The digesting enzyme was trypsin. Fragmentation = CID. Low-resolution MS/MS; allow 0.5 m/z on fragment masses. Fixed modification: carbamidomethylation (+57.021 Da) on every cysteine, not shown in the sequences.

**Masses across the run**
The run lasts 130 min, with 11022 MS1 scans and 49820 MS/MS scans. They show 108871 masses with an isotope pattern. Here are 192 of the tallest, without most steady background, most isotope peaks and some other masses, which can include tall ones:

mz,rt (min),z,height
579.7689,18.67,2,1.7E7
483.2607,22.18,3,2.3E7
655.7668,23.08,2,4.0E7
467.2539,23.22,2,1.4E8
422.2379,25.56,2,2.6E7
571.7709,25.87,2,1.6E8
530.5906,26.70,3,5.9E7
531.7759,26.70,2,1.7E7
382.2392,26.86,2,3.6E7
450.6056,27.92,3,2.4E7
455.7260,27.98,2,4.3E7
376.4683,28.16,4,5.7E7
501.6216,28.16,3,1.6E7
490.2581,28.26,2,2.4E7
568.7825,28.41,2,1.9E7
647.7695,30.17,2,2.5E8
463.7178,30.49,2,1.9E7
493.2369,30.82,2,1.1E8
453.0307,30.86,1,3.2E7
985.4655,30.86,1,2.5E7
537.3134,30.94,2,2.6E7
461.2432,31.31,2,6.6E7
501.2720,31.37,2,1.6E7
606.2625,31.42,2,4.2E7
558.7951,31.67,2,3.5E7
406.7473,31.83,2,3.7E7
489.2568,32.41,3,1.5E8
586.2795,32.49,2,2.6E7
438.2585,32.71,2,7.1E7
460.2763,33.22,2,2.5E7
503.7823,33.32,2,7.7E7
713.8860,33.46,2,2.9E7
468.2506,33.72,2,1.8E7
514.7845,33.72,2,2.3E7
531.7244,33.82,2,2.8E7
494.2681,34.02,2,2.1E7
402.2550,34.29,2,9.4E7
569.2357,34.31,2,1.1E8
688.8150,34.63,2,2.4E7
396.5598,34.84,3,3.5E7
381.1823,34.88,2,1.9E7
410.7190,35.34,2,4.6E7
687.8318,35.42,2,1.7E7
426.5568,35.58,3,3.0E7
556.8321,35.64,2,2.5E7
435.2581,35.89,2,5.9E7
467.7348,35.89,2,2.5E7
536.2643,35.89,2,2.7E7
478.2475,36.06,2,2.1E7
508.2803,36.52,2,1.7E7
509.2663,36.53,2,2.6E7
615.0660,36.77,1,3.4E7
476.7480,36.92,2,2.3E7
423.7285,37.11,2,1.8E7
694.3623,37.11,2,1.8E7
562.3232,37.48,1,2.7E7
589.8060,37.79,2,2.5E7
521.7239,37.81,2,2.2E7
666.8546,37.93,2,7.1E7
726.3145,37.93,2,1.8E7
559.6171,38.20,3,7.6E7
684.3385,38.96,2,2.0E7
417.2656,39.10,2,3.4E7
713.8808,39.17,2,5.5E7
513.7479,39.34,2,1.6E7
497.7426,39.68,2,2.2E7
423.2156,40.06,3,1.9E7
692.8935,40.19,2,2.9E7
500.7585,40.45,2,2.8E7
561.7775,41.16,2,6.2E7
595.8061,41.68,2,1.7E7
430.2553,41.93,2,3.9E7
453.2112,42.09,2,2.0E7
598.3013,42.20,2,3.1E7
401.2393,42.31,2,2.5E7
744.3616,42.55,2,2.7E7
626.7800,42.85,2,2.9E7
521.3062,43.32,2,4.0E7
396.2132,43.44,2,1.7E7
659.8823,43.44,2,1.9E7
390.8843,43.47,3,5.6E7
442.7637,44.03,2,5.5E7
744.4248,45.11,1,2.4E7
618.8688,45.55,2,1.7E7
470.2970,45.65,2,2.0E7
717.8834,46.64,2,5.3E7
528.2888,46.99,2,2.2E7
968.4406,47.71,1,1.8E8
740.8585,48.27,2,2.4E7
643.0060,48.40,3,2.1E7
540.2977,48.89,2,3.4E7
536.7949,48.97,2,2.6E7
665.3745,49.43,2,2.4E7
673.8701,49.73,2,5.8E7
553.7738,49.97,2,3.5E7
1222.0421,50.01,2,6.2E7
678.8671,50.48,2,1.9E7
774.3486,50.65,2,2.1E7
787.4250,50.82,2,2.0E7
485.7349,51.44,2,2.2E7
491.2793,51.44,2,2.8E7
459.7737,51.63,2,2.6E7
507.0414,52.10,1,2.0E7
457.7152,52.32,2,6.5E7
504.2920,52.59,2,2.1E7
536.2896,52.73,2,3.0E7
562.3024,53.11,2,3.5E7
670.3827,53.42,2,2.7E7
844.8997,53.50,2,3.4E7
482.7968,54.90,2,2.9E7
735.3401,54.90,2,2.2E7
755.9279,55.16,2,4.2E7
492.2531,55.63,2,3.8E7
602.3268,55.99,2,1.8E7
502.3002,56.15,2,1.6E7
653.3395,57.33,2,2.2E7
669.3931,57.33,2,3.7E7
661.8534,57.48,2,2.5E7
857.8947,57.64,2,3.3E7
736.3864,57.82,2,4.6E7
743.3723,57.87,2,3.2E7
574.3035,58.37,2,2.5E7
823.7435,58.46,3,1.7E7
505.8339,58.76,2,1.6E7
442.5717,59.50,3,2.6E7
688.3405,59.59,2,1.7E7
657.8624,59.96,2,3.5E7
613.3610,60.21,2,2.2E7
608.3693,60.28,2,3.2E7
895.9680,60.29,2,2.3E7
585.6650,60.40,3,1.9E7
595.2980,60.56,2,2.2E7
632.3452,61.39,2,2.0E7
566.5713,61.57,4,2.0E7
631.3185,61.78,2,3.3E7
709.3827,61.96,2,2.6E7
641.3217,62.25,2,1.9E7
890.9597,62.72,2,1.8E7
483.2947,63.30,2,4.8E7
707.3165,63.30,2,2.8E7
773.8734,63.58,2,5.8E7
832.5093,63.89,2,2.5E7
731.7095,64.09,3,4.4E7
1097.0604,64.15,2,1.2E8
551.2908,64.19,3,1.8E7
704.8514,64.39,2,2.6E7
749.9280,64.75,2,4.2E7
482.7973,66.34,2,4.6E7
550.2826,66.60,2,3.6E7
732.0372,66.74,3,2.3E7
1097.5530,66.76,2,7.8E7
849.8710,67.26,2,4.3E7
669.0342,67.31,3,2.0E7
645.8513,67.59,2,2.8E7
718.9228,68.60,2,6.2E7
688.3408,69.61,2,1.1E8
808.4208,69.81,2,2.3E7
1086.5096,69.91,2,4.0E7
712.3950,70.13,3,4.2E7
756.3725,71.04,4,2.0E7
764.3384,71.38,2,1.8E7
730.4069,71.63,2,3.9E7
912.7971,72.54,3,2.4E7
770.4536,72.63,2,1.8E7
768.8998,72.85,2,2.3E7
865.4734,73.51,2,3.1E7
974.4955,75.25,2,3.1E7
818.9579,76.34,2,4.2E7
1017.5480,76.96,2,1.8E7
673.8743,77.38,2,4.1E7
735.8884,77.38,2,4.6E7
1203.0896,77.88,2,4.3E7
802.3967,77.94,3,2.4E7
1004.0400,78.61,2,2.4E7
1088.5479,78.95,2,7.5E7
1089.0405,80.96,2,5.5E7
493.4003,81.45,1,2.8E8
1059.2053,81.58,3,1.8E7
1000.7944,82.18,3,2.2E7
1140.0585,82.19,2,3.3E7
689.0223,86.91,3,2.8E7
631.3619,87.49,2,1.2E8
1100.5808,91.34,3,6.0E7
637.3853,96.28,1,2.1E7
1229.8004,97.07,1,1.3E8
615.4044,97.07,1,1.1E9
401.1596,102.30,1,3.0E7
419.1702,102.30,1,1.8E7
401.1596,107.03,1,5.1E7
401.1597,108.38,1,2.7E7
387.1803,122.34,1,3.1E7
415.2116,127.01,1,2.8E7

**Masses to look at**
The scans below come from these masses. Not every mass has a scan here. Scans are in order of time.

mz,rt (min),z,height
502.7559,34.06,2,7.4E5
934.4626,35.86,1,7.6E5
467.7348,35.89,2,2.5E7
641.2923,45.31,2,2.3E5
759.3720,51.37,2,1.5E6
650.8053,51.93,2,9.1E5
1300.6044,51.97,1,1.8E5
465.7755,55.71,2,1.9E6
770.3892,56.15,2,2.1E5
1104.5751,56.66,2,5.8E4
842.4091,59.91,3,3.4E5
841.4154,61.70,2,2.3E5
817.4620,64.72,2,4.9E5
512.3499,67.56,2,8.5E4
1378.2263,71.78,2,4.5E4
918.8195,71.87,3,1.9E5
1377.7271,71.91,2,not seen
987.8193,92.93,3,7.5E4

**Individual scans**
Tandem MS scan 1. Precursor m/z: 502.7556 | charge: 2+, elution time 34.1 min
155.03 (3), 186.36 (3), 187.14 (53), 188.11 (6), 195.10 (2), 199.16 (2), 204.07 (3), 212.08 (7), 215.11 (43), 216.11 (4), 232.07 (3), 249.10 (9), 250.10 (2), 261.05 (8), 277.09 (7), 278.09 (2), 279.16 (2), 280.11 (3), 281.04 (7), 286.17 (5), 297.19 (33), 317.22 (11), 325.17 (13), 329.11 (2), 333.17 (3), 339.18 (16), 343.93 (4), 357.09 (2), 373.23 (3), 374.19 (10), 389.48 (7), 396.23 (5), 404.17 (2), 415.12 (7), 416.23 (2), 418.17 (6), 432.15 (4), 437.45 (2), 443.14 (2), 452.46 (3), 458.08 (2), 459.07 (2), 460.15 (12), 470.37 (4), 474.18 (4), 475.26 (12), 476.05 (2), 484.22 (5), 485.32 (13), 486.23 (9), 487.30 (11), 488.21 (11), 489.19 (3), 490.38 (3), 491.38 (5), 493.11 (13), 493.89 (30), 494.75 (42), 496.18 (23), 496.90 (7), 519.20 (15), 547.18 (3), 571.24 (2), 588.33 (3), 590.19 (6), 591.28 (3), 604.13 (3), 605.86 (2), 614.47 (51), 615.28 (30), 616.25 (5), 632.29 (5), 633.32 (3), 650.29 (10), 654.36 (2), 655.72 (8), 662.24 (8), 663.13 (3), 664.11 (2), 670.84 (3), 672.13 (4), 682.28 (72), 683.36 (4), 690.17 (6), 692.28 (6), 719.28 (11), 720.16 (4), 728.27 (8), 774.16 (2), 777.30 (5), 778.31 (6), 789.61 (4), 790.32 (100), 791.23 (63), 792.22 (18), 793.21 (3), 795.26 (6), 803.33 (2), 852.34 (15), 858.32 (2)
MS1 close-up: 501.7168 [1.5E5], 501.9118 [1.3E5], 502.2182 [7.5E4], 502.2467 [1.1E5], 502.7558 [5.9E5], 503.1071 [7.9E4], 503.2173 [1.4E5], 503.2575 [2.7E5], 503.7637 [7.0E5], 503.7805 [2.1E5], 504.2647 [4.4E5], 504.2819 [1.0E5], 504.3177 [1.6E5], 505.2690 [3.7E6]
Sequence: TLAEDAAWK 90%
Peak annotations:
a2 187.14
b2 215.11
b3 286.17
y2 333.17
y3 404.17
b4 415.12
b4 iso1 416.23
y4 475.26
precursor-18^2+ 493.89
y5 590.19
y5 iso1 591.28
b7-18 654.36
y6 719.28
y6 iso1 720.16
y7 790.32
y7 iso1 791.23
b8 858.32

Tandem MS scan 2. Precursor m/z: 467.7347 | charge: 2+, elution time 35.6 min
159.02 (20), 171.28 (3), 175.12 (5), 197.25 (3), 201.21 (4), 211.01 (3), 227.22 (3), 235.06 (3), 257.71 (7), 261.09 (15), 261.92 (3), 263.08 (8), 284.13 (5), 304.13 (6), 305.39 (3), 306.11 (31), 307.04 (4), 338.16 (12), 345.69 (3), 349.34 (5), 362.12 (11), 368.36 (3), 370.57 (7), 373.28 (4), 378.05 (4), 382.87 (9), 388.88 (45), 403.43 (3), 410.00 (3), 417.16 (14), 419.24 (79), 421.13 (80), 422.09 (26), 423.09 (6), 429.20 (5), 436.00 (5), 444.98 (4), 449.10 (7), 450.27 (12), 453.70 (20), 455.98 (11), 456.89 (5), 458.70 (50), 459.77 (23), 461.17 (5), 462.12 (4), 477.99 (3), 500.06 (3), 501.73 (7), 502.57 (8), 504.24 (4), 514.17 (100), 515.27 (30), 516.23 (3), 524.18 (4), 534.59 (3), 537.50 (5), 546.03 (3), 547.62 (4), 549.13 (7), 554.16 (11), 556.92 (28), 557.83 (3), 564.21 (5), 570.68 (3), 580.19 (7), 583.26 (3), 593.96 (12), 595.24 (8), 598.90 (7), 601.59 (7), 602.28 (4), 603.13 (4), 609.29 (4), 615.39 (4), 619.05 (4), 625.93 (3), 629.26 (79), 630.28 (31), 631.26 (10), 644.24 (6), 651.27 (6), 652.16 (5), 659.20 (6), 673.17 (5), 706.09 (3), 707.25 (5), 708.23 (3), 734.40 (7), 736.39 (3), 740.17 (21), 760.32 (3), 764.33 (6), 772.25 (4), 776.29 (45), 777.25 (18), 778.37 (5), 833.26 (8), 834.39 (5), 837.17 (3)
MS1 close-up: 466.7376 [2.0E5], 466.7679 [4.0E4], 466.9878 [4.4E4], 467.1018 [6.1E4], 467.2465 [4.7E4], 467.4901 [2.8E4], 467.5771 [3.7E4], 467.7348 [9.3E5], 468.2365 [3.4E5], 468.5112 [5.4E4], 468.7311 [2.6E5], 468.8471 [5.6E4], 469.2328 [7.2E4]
Sequence: TGFDPIER 99%
Peak annotations:
b2 159.02
y1 175.12
y2 304.13
b3 306.11
y6^2+ 388.88
y3 417.16
b4 421.13
b4 iso1 422.09
precursor-18^2+ 458.70
y4 514.17
y4 iso1 515.27
y5 629.26
y5 iso1 630.28
b6 631.26
b7 760.32
y6 776.29
y6 iso1 777.25

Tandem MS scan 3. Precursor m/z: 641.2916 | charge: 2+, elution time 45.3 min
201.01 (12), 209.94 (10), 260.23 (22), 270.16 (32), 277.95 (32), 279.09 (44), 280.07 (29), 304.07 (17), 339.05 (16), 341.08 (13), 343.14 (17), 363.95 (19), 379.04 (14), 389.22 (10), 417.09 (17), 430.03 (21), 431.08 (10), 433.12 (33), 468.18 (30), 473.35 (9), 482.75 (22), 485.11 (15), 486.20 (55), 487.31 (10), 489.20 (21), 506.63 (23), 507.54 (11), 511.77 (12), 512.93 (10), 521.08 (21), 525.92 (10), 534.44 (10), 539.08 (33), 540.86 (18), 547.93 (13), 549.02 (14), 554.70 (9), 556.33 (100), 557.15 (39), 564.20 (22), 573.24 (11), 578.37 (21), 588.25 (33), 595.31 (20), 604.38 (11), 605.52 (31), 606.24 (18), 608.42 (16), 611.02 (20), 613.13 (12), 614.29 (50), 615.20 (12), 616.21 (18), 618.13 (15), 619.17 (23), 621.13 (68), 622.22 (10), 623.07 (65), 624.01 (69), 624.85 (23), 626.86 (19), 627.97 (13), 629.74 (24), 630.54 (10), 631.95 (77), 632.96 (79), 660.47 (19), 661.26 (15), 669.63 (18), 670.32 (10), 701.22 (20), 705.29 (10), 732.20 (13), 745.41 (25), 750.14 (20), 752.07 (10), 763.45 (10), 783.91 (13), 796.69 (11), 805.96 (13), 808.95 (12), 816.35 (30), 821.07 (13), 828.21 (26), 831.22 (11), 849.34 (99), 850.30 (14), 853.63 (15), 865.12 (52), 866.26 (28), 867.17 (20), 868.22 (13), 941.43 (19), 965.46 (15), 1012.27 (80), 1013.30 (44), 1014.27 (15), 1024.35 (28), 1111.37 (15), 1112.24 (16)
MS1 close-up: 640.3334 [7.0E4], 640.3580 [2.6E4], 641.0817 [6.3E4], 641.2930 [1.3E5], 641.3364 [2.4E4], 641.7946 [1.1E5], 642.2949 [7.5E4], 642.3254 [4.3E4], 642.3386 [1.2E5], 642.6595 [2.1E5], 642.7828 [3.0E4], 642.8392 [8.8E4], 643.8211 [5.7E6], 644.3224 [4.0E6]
Sequence: GIVFDEGMEER 99%
Peak annotations:
b3 270.16
y2 304.07
b4 417.09
y3 433.12
y8^2+ 506.63
y9^2+ 556.33
y4 564.20
y5 621.13
y5 iso1 622.22
precursor-18^2+ 631.95
y6-18 732.20
y6 750.14
b8 849.34
b8 iso1 850.30
y7 865.12
y7 iso1 866.26
y8 1012.27
y8 iso1 1013.30
y9 1111.37

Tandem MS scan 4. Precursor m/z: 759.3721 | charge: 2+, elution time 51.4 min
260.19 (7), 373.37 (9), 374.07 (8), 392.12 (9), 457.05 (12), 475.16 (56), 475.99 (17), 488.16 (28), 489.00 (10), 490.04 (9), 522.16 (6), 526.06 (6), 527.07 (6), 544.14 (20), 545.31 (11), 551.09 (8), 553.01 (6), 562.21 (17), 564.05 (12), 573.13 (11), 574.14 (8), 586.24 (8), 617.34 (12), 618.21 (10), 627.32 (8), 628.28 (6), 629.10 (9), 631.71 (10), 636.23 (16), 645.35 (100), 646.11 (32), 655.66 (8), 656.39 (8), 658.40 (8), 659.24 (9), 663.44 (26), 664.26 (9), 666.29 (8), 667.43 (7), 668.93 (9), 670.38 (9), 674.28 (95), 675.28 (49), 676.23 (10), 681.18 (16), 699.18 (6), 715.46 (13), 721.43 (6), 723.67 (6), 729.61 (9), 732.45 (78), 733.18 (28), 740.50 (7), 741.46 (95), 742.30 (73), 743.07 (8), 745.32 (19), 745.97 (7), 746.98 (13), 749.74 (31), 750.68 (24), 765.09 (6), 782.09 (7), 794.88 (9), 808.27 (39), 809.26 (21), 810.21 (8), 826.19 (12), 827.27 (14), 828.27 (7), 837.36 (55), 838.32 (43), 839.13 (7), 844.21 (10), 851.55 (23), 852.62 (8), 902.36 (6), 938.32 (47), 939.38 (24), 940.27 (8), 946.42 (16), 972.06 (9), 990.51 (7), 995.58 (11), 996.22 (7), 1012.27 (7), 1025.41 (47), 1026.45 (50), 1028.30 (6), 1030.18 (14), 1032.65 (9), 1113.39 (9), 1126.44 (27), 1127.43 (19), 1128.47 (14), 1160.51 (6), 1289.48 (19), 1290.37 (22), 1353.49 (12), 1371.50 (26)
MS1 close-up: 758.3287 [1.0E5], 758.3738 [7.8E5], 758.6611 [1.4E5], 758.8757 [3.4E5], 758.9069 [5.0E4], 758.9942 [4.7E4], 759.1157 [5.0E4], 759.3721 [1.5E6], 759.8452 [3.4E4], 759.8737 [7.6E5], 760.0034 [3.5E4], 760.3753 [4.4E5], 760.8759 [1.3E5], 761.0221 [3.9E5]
Sequence: EVYTSTYGEDLLK 99%
Peak annotations:
y2 260.19
b3-18 374.07
b3 392.12
b4-18 475.16
b4-18 iso1 475.99
y4 488.16
y4 iso1 489.00
b5-18 562.21
y5 617.34
y11^2+ 645.35
y6-18 656.39
y6 674.28
y6 iso1 675.28
b6 681.18
b7-18 826.19
y7 837.36
b7 844.21
y8 938.32
y8 iso1 939.38
b9-18 1012.27
y9 1025.41
b9 1030.18
y10 1126.44
y10 iso1 1127.43
y11 1289.48
b12-18 1353.49
b12 1371.50

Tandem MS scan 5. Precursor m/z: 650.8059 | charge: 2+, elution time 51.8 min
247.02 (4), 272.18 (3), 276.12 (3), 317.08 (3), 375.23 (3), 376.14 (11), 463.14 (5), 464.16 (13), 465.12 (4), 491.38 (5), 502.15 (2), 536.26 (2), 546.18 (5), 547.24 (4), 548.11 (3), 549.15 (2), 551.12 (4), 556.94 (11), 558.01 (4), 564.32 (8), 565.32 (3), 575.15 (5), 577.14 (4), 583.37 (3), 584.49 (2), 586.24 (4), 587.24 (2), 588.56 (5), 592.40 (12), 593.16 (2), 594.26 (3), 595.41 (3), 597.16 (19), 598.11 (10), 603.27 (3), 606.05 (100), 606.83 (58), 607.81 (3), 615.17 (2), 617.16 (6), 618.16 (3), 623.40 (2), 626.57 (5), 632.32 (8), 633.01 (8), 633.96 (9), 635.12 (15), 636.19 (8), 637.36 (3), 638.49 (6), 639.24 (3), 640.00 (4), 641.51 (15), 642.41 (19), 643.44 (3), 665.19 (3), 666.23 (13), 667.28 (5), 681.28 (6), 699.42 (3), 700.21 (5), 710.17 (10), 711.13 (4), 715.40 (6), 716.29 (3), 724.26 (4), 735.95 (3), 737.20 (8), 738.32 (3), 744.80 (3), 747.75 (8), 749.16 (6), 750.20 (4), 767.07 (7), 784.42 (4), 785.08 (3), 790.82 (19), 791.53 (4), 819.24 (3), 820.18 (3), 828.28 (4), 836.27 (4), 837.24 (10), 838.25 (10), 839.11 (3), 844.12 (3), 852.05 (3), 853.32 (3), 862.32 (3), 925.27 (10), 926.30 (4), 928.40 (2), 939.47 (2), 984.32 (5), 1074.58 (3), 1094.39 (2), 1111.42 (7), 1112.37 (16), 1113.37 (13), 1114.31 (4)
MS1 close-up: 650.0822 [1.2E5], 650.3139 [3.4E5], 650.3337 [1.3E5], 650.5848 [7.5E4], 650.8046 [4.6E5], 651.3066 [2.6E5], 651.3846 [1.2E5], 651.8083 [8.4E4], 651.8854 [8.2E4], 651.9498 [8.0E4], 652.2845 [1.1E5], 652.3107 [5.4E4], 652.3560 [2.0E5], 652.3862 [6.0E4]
Sequence: FVESTAN[Deamidated]SFQVA 98%
Peak annotations:
b2 247.02
y3 317.08
b3 376.14
b4 463.14
y4 464.16
y4 iso1 465.12
a5 536.26
b5-18 546.18
y5 551.12
b6-18 617.16
b6-18 iso1 618.16
b6 635.12
b6 iso1 636.19
precursor-18^2+ 641.51
y6 666.23
y6 iso1 667.28
y7 737.20
y7 iso1 738.32
b8-18 819.24
b8 837.24
y8 838.25
y8 iso1 839.11
y9 925.27
y9 iso1 926.30
b9 984.32
b10-18 1094.39
b10 1112.37
b10 iso1 1113.37

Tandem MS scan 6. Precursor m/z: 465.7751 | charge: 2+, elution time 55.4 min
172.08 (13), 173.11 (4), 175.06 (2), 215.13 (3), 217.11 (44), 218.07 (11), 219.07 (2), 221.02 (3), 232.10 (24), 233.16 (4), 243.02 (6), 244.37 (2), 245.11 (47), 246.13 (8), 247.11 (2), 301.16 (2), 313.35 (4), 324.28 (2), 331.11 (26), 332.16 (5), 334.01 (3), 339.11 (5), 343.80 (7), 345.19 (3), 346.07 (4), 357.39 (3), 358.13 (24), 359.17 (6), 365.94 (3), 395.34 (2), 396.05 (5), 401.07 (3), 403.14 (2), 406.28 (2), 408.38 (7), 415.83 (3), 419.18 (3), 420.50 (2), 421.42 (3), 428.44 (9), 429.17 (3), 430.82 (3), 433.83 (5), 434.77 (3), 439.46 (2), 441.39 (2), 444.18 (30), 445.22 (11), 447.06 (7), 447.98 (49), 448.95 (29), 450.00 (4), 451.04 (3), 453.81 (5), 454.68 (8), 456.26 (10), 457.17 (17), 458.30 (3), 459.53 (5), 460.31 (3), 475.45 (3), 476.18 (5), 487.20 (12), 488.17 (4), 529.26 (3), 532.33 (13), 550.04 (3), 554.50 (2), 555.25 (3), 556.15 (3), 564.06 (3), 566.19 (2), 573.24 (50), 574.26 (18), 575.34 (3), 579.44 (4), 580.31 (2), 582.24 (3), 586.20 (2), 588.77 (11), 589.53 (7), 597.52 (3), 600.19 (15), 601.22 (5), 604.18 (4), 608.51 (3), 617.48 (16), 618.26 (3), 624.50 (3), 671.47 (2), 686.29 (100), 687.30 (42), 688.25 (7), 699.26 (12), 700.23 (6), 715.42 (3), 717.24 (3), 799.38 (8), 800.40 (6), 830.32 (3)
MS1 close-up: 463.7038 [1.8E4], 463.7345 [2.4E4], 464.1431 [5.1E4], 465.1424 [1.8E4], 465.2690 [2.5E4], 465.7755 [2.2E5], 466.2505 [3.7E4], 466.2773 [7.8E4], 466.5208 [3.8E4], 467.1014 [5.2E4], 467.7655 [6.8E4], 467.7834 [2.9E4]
Sequence: MLLELVGR 99%
Peak annotations:
y1 175.06
a2 217.11
y2 232.10
b2 245.11
y3 331.11
b3 358.13
b3 iso1 359.17
y4 444.18
y4 iso1 445.22
b4 487.20
b4 iso1 488.17
y5-18 555.25
y5 573.24
y5 iso1 574.26
b5-18 582.24
b5 600.19
b5 iso1 601.22
y6 686.29
y6 iso1 687.30
b6 699.26
b6 iso1 700.23
y7 799.38

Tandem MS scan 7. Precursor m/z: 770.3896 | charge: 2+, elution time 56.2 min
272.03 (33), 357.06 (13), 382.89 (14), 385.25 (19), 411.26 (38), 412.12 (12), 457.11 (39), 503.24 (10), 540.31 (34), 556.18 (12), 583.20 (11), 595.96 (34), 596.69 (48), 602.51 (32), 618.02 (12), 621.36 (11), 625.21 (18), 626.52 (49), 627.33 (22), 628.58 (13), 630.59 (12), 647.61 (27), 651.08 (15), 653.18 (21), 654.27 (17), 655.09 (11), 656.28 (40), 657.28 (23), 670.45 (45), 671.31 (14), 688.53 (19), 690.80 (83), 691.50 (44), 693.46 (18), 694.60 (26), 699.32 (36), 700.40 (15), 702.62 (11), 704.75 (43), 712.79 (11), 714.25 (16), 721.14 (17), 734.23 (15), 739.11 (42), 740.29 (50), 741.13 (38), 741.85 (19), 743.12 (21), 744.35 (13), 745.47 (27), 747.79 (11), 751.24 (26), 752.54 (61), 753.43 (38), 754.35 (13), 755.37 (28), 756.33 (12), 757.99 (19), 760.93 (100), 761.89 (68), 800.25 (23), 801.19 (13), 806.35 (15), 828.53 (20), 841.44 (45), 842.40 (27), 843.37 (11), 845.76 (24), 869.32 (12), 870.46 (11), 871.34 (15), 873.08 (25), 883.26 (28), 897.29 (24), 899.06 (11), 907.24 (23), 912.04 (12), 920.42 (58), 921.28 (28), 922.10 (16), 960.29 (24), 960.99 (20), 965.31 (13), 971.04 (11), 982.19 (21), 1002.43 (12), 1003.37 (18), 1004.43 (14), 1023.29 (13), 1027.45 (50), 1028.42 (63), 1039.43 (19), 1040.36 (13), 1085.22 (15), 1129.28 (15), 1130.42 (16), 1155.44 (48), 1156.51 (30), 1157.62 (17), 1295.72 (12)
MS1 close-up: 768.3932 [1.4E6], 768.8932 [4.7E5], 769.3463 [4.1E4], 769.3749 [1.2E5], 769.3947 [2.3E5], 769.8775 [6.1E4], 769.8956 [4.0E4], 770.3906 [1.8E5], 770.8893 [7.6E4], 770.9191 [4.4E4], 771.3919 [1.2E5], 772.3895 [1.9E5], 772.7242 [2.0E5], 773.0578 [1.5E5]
Sequence: AEAIQWTSLEYTK 99%
Peak annotations:
b3 272.03
b4 385.25
y3 411.26
y3 iso1 412.12
y4 540.31
y5 653.18
y11^2+ 670.45
b6 699.32
b6 iso1 700.40
y6 740.29
b7 800.25
b7 iso1 801.19
y7 841.44
y7 iso1 842.40
b8-18 869.32
y8 1027.45
y9 1155.44
y9 iso1 1156.51

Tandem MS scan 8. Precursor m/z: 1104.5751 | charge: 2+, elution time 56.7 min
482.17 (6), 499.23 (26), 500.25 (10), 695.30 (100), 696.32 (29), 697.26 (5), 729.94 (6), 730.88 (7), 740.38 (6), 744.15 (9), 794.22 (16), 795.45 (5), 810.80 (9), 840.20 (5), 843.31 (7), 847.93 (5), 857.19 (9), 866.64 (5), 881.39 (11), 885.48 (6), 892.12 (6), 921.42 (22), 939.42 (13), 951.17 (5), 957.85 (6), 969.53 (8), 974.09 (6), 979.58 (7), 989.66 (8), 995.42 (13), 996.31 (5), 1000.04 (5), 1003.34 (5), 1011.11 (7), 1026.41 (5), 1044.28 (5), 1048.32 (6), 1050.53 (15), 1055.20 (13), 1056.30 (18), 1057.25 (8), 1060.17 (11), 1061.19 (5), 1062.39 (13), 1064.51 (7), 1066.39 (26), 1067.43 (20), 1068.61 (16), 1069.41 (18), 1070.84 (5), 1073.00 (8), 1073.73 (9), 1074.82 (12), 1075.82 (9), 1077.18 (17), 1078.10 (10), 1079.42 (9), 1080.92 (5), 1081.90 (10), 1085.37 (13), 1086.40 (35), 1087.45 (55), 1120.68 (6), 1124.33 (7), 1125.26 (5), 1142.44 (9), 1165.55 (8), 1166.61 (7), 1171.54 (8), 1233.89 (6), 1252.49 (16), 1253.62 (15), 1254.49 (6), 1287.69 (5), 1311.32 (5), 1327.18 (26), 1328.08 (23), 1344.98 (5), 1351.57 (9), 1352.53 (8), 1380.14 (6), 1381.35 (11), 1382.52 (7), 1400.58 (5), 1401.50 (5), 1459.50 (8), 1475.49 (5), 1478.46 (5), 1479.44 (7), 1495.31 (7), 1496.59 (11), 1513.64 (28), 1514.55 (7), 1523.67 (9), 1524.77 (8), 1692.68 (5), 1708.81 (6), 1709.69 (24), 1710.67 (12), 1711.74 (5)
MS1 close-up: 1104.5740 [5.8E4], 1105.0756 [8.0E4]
Sequence: APTMVANGDVSVANSVPVPVAGR 99%
Peak annotations:
y5 499.23
y7 695.30
y7 iso1 696.32
y8 794.22
b9-17 840.20
b9 857.19
y9 881.39
b10-17 939.42
y10 995.42
y10 iso1 996.31
b11-17 1026.41
y11 1066.39
y11 iso1 1067.43
b12-18 1124.33
b12 1142.44
y12 1165.55
y13 1252.49
y13 iso1 1253.62
y14 1351.57
y14 iso1 1352.53
b16-17 1496.59
b16 1513.64
b16 iso1 1514.55
y16 1523.67
y16 iso1 1524.77
b18-17 1692.68
y18 1708.81
b18 1709.69
b18 iso1 1710.67

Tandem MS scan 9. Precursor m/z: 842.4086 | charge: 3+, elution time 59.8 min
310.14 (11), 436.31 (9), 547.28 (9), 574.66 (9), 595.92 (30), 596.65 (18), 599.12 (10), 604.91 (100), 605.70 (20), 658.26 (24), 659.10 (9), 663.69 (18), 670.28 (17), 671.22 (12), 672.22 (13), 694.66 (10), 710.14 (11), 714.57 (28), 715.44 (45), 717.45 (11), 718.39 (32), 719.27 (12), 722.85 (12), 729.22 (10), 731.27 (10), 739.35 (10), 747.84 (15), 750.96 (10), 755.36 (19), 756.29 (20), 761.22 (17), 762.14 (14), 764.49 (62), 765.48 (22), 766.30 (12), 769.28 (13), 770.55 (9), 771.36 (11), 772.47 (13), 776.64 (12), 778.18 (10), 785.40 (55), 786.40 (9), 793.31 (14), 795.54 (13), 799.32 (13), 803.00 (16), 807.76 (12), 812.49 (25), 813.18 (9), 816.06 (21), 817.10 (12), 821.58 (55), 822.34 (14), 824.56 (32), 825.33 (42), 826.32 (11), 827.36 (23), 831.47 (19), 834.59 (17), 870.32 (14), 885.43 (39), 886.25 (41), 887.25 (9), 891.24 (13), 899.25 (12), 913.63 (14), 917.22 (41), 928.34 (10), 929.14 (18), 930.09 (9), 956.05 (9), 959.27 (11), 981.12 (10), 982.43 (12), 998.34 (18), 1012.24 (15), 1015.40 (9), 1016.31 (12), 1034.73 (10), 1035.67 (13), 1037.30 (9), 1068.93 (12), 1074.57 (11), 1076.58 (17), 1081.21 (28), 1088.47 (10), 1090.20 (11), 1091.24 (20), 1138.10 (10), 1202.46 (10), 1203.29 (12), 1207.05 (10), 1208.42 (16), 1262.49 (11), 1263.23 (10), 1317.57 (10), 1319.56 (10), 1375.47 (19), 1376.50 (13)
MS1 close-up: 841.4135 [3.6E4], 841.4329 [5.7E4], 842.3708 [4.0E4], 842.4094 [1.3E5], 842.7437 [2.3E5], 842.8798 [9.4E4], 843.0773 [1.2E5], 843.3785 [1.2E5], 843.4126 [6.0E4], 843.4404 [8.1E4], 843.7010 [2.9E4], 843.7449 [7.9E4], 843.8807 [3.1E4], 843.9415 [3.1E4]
Sequence: IYESHVGMSSPEPIINTYANFR 99%
Peak annotations:
y10^2+ 604.91
y5 670.28
b6 729.22
y13^2+ 761.22
b14^2+ 764.49
y6 771.36
y15^2+ 870.32
y7 885.43
b8-18 or y16^2+ 899.25
b8 917.22
b17^2+ 928.34
y8 998.34
b10 1091.24
y10 1208.42
b12 1317.57

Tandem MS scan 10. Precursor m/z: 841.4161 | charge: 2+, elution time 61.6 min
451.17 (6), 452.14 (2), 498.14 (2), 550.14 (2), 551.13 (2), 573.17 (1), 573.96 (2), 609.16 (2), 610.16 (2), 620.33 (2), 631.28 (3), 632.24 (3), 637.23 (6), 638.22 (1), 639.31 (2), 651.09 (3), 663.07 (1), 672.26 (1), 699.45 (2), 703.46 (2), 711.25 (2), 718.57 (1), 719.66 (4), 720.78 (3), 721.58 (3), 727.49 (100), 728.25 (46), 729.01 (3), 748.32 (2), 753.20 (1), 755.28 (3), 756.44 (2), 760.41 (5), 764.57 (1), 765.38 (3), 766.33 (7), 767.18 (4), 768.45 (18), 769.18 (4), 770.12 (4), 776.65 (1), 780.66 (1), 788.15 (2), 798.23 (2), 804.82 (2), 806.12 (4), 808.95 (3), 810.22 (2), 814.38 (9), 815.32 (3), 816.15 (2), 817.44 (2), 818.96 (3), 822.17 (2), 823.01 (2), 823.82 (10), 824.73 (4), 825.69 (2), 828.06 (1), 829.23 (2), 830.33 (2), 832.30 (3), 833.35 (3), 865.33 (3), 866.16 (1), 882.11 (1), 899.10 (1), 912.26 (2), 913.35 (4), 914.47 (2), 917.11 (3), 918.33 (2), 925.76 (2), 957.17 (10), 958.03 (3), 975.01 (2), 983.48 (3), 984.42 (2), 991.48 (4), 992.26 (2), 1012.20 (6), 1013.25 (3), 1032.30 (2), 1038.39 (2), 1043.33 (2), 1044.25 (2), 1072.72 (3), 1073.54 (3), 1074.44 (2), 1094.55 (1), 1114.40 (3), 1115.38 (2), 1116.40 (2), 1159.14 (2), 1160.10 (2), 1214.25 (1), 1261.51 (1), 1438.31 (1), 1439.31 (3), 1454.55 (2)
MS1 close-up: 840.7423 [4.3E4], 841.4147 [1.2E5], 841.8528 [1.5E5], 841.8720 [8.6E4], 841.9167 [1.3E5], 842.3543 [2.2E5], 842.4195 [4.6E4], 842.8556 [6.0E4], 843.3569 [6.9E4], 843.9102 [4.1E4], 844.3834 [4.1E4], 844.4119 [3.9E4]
Sequence: EVPGNAAMFGVYEAVK 90%
Peak annotations:
b6-18 550.14
y14^2+ 727.49
y7-17 748.32
y7 765.38
b10-17 957.17
b10-17 iso1 958.03
b11 1073.54
b11 iso1 1074.44

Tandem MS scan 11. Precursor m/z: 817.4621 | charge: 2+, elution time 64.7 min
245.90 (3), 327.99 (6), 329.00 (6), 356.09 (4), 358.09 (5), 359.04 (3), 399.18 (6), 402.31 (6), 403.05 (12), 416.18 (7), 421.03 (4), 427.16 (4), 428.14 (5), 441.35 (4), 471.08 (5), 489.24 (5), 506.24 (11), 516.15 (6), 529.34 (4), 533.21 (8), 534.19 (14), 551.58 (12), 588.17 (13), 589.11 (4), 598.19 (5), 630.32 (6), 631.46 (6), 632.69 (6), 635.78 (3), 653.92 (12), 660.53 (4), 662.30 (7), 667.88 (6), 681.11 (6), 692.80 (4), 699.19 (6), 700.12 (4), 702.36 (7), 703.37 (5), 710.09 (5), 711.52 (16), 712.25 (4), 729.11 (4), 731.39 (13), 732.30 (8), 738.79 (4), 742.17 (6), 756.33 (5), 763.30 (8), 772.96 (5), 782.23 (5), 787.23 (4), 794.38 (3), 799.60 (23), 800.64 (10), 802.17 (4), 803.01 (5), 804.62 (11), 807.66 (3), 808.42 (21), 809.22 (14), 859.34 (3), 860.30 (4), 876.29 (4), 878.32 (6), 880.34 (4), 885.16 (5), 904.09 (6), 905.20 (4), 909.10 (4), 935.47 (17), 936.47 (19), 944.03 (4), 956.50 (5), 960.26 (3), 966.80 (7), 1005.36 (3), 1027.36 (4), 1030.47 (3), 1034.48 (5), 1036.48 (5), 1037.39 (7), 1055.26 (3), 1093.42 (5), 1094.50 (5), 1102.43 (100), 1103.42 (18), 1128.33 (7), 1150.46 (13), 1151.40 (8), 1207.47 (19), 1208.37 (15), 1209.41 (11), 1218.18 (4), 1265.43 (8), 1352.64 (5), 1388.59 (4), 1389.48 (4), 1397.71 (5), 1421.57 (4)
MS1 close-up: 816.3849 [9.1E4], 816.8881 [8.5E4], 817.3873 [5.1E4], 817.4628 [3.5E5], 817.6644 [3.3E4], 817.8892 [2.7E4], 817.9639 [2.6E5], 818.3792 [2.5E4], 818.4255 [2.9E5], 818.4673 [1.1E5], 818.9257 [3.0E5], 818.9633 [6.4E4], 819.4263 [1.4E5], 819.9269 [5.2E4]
Sequence: VIDVGGGTGFTTLGIVK 99%
Peak annotations:
b3 327.99
y4 416.18
b4 427.16
y5 529.34
b7 598.19
y6 630.32
y14^2+ 653.92
b8 699.19
y15^2+ 711.52
y7 731.39
y7 iso1 732.30
b9 756.33
precursor-18^2+ 808.42
y9 935.47
y10 1036.48
y11 1093.42
y12 1150.46
y12 iso1 1151.40
y13 1207.47
y13 iso1 1208.37
b15 1388.59
b15 iso1 1389.48
y15 1421.57

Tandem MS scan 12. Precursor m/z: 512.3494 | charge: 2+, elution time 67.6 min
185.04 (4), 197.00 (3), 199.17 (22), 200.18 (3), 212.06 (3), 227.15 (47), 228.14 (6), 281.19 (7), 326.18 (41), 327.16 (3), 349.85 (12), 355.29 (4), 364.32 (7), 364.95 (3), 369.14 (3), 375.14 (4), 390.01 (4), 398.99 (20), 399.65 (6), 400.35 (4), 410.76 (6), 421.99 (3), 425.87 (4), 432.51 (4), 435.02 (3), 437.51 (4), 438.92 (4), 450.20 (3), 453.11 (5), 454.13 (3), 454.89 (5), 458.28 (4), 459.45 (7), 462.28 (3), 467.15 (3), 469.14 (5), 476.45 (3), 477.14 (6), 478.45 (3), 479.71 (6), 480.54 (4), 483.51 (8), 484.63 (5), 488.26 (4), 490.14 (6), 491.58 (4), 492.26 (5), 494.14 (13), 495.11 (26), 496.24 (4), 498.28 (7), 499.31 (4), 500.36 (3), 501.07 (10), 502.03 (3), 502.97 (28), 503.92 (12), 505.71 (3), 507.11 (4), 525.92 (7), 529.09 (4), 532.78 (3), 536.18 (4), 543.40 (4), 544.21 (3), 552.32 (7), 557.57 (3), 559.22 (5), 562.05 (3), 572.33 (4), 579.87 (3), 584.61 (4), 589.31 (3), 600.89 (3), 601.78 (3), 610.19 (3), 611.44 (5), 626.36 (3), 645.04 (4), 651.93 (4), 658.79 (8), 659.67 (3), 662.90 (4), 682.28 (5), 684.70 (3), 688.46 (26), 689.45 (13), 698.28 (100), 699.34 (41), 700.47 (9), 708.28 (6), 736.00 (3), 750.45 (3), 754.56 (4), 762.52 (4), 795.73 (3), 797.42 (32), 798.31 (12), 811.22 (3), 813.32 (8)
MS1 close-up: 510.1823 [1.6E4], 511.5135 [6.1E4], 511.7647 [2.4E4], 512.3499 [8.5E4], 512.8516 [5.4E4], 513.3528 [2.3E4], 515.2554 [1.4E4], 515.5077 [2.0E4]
Sequence: LIVPILLSR 95%
Peak annotations:
a2 199.17
b2 227.15
b3 326.18
y6^2+ 349.85
y3 375.14
y4 488.26
y6 698.28
y6 iso1 699.34
b7 762.52
y7 797.42
y7 iso1 798.31

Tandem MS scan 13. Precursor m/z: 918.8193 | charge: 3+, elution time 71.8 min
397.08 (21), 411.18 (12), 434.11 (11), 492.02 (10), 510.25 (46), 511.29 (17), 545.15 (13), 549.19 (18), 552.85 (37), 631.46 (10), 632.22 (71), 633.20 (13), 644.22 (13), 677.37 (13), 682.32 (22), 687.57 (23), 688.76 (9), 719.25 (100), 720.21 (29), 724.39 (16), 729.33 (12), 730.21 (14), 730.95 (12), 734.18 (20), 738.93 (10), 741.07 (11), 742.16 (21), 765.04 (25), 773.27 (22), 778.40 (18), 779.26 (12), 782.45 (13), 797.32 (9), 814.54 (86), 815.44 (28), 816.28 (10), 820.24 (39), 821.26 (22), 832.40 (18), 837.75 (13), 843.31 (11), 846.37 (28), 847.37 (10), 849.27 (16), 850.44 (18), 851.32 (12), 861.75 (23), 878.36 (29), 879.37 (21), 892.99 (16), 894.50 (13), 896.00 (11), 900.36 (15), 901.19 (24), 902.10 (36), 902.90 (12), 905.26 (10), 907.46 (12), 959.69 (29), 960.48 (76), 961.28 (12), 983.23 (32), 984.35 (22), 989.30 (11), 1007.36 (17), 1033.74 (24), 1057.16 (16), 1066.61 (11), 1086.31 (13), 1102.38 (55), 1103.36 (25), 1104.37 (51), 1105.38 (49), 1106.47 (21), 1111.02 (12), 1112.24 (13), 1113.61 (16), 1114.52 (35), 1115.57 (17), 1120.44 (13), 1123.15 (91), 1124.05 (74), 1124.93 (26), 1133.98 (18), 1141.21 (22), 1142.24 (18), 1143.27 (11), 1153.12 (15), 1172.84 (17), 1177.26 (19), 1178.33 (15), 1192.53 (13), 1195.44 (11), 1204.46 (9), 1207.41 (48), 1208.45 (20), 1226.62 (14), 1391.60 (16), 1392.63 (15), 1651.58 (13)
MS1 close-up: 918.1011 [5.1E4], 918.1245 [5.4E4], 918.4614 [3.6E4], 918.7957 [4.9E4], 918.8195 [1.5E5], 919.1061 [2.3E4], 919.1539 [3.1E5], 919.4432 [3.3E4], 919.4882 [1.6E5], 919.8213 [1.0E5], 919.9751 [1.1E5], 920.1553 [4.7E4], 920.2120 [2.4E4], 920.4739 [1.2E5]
Sequence: LIIAVPNDNLQSIGSDPSAATQFVQR 99%
Peak annotations:
b4 411.18
b5 510.25
b5 iso1 511.29
y4 549.19
y10^2+ 552.85
y5 677.37
y13^2+ 682.32
y14^2+ 738.93
y6 778.40
y6 iso1 779.26
y15^2+ 782.45
y7-17 832.40
y16^2+ 846.37
y7 849.27
y18^2+ 960.48
b20^2+ 989.30
y9 1007.36
y10 1104.37
y21^2+ 1123.15
y22^2+ 1172.84
b23^2+ 1177.26
b24^2+ 1226.62

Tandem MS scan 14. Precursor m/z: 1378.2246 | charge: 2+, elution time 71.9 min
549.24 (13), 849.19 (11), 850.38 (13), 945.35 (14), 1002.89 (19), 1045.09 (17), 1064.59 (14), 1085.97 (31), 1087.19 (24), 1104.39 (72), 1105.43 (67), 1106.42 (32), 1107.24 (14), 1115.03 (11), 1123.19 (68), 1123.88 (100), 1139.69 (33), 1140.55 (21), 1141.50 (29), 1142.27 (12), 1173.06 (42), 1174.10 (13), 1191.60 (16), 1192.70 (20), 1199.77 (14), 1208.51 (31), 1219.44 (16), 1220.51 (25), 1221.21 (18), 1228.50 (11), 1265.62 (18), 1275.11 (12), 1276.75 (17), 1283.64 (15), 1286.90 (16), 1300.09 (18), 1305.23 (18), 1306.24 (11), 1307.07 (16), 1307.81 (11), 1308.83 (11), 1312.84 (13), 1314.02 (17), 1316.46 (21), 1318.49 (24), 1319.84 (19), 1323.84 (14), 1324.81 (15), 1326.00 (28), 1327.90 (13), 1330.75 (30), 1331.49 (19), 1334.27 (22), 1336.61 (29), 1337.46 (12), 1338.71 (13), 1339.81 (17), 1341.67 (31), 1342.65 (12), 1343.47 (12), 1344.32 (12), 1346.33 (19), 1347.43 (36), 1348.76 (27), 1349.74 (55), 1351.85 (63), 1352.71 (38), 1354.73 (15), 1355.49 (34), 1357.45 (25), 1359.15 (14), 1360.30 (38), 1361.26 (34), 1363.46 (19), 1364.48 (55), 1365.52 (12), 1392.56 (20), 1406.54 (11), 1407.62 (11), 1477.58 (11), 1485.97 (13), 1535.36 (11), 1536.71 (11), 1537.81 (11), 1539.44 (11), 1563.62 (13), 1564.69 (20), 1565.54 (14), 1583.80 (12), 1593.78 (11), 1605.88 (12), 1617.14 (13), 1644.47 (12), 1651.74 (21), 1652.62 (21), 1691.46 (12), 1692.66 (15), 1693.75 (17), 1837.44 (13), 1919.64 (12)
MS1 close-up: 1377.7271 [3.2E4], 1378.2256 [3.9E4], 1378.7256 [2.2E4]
Sequence: LIIAVPNDN[Deamidated]LQSIGSDPSAATQFVQR 35% or LIIAVPN[Deamidated]DNLQSIGSDPSAATQFVQR 20% or LIIAVPNDNLQSIGSDPSAATQ[Deamidated]FVQR 15% or LIIAVPNDNLQ[Deamidated]SIGSDPSAATQFVQR 5%
Peak annotations, assuming the first:
y4 549.24
b10 1064.59
y10 1104.39
y21^2+ 1123.88
y22^2+ 1173.06
b11 1192.70
y23^2+ 1208.51
y11 1219.44
b15 1536.71
b15 iso1 1537.81
y15 1563.62
b16 1651.74
b16 iso1 1652.62

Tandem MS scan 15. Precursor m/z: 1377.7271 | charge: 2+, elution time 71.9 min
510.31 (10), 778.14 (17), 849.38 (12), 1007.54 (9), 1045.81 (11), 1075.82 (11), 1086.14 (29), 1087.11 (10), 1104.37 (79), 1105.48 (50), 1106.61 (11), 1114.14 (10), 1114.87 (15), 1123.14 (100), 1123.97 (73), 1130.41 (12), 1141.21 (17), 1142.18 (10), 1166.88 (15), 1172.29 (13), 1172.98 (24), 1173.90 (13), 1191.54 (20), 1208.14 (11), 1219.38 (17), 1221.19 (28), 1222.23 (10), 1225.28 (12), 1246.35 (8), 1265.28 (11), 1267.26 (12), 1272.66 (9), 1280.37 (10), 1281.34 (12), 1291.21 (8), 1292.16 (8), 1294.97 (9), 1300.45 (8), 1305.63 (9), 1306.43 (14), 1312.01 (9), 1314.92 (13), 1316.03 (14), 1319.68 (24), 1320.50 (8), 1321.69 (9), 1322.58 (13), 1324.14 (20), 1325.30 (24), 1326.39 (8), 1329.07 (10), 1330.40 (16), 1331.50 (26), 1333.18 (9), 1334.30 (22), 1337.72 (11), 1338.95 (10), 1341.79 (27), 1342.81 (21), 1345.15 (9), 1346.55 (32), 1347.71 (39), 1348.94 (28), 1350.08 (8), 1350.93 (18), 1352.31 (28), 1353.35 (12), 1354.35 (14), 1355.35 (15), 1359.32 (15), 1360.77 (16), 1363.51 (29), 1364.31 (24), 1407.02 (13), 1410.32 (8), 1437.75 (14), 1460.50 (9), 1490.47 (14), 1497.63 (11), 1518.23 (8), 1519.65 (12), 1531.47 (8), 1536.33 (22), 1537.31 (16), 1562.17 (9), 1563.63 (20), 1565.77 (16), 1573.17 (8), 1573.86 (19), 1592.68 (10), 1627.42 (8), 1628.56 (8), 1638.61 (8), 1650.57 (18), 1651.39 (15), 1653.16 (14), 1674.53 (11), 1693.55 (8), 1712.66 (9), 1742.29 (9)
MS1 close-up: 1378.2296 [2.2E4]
The same neutral mass as scan 13, at another charge and at about the same time. The peaks in common include that scan's b5, y7, y9, y10 and y21^2+.
Sequence: LIIAVPNDNLQSIGSDPSAATQFVQR 90%
Peak annotations:
b5 510.31
y7 849.38
y9 1007.54
y10 1104.37
y10 iso1 1105.48
y21^2+ 1123.14
b11 1191.54
y23^2+ 1208.14
y11 1219.38
y12 1306.43
y13-17 1346.55
y13 1363.51
y15 1563.63

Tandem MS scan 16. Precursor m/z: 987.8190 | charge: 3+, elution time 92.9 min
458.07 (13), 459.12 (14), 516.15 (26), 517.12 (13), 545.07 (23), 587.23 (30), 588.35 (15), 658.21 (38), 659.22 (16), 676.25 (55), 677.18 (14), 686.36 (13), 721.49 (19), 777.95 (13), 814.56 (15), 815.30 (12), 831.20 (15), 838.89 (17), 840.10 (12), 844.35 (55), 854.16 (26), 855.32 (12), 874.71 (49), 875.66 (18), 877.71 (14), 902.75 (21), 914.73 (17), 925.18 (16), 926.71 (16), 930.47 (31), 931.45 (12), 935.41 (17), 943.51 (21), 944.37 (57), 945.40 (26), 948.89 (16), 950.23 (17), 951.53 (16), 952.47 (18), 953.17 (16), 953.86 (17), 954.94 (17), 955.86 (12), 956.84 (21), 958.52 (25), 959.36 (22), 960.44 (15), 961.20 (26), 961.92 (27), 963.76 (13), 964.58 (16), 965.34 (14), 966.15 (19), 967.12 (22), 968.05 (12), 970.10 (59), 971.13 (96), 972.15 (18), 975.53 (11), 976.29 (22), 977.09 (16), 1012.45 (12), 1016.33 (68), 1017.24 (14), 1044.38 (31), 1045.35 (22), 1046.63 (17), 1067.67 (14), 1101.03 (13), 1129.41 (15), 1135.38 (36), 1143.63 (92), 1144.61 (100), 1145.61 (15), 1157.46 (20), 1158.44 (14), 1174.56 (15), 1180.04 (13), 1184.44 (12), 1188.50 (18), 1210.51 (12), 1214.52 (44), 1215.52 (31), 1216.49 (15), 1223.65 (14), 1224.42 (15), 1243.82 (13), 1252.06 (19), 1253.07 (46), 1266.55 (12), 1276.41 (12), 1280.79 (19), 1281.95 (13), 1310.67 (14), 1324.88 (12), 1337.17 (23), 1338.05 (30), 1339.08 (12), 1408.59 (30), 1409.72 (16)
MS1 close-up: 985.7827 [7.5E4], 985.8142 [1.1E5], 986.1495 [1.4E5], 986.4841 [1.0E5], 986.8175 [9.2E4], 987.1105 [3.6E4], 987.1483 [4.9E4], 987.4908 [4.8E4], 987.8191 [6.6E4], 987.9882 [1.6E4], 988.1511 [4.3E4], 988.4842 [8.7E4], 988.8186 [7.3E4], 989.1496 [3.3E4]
Sequence: SGAEISMPGMMDTVLNLGLNDEVAGGLAAK 99%
Peak annotations:
b5 458.07
y5 459.12
y6 516.15
b6 545.07
y7 587.23
y7 iso1 588.35
b7-18 658.21
b7-18 iso1 659.22
b7 676.25
b7 iso1 677.18
y8 686.36
y15^2+ 721.49
y16^2+ 777.95
y9 815.30
b17^2+ 874.71
b18^2+ 902.75
y10 930.47
y10 iso1 931.45
y19^2+ 935.41
b10 961.20
b20^2+ 1016.33
y11 1044.38
y11 iso1 1045.35
y23^2+ 1143.63
y12 1157.46
y12 iso1 1158.44
y13 1214.52
y13 iso1 1215.52
b24^2+ 1223.65
b25^2+ 1252.06
y25^2+ 1253.07
b26^2+ 1280.79
b27^2+ 1337.17
b29^2+ 1408.59

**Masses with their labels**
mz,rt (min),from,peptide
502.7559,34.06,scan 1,TLAEDAAWK
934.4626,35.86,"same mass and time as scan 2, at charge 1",TGFDPIER
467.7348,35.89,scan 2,TGFDPIER
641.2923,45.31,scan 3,GIVFDEGMEER
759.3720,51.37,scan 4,EVYTSTYGEDLLK
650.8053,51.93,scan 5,FVESTAN[Deamidated]SFQVA
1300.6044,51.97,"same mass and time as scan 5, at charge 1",FVESTAN[Deamidated]SFQVA
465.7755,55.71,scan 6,MLLELVGR
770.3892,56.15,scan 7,AEAIQWTSLEYTK
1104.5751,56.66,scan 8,APTMVANGDVSVANSVPVPVAGR
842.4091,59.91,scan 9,IYESHVGMSSPEPIINTYANFR
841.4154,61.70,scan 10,EVPGNAAMFGVYEAVK
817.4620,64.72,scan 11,VIDVGGGTGFTTLGIVK
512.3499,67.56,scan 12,LIVPILLSR
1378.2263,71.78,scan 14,LIIAVPNDN[Deamidated]LQSIGSDPSAATQFVQR (only a guess)
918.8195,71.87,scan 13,LIIAVPNDNLQSIGSDPSAATQFVQR
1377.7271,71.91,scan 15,LIIAVPNDNLQSIGSDPSAATQFVQR
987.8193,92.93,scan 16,SGAEISMPGMMDTVLNLGLNDEVAGGLAAK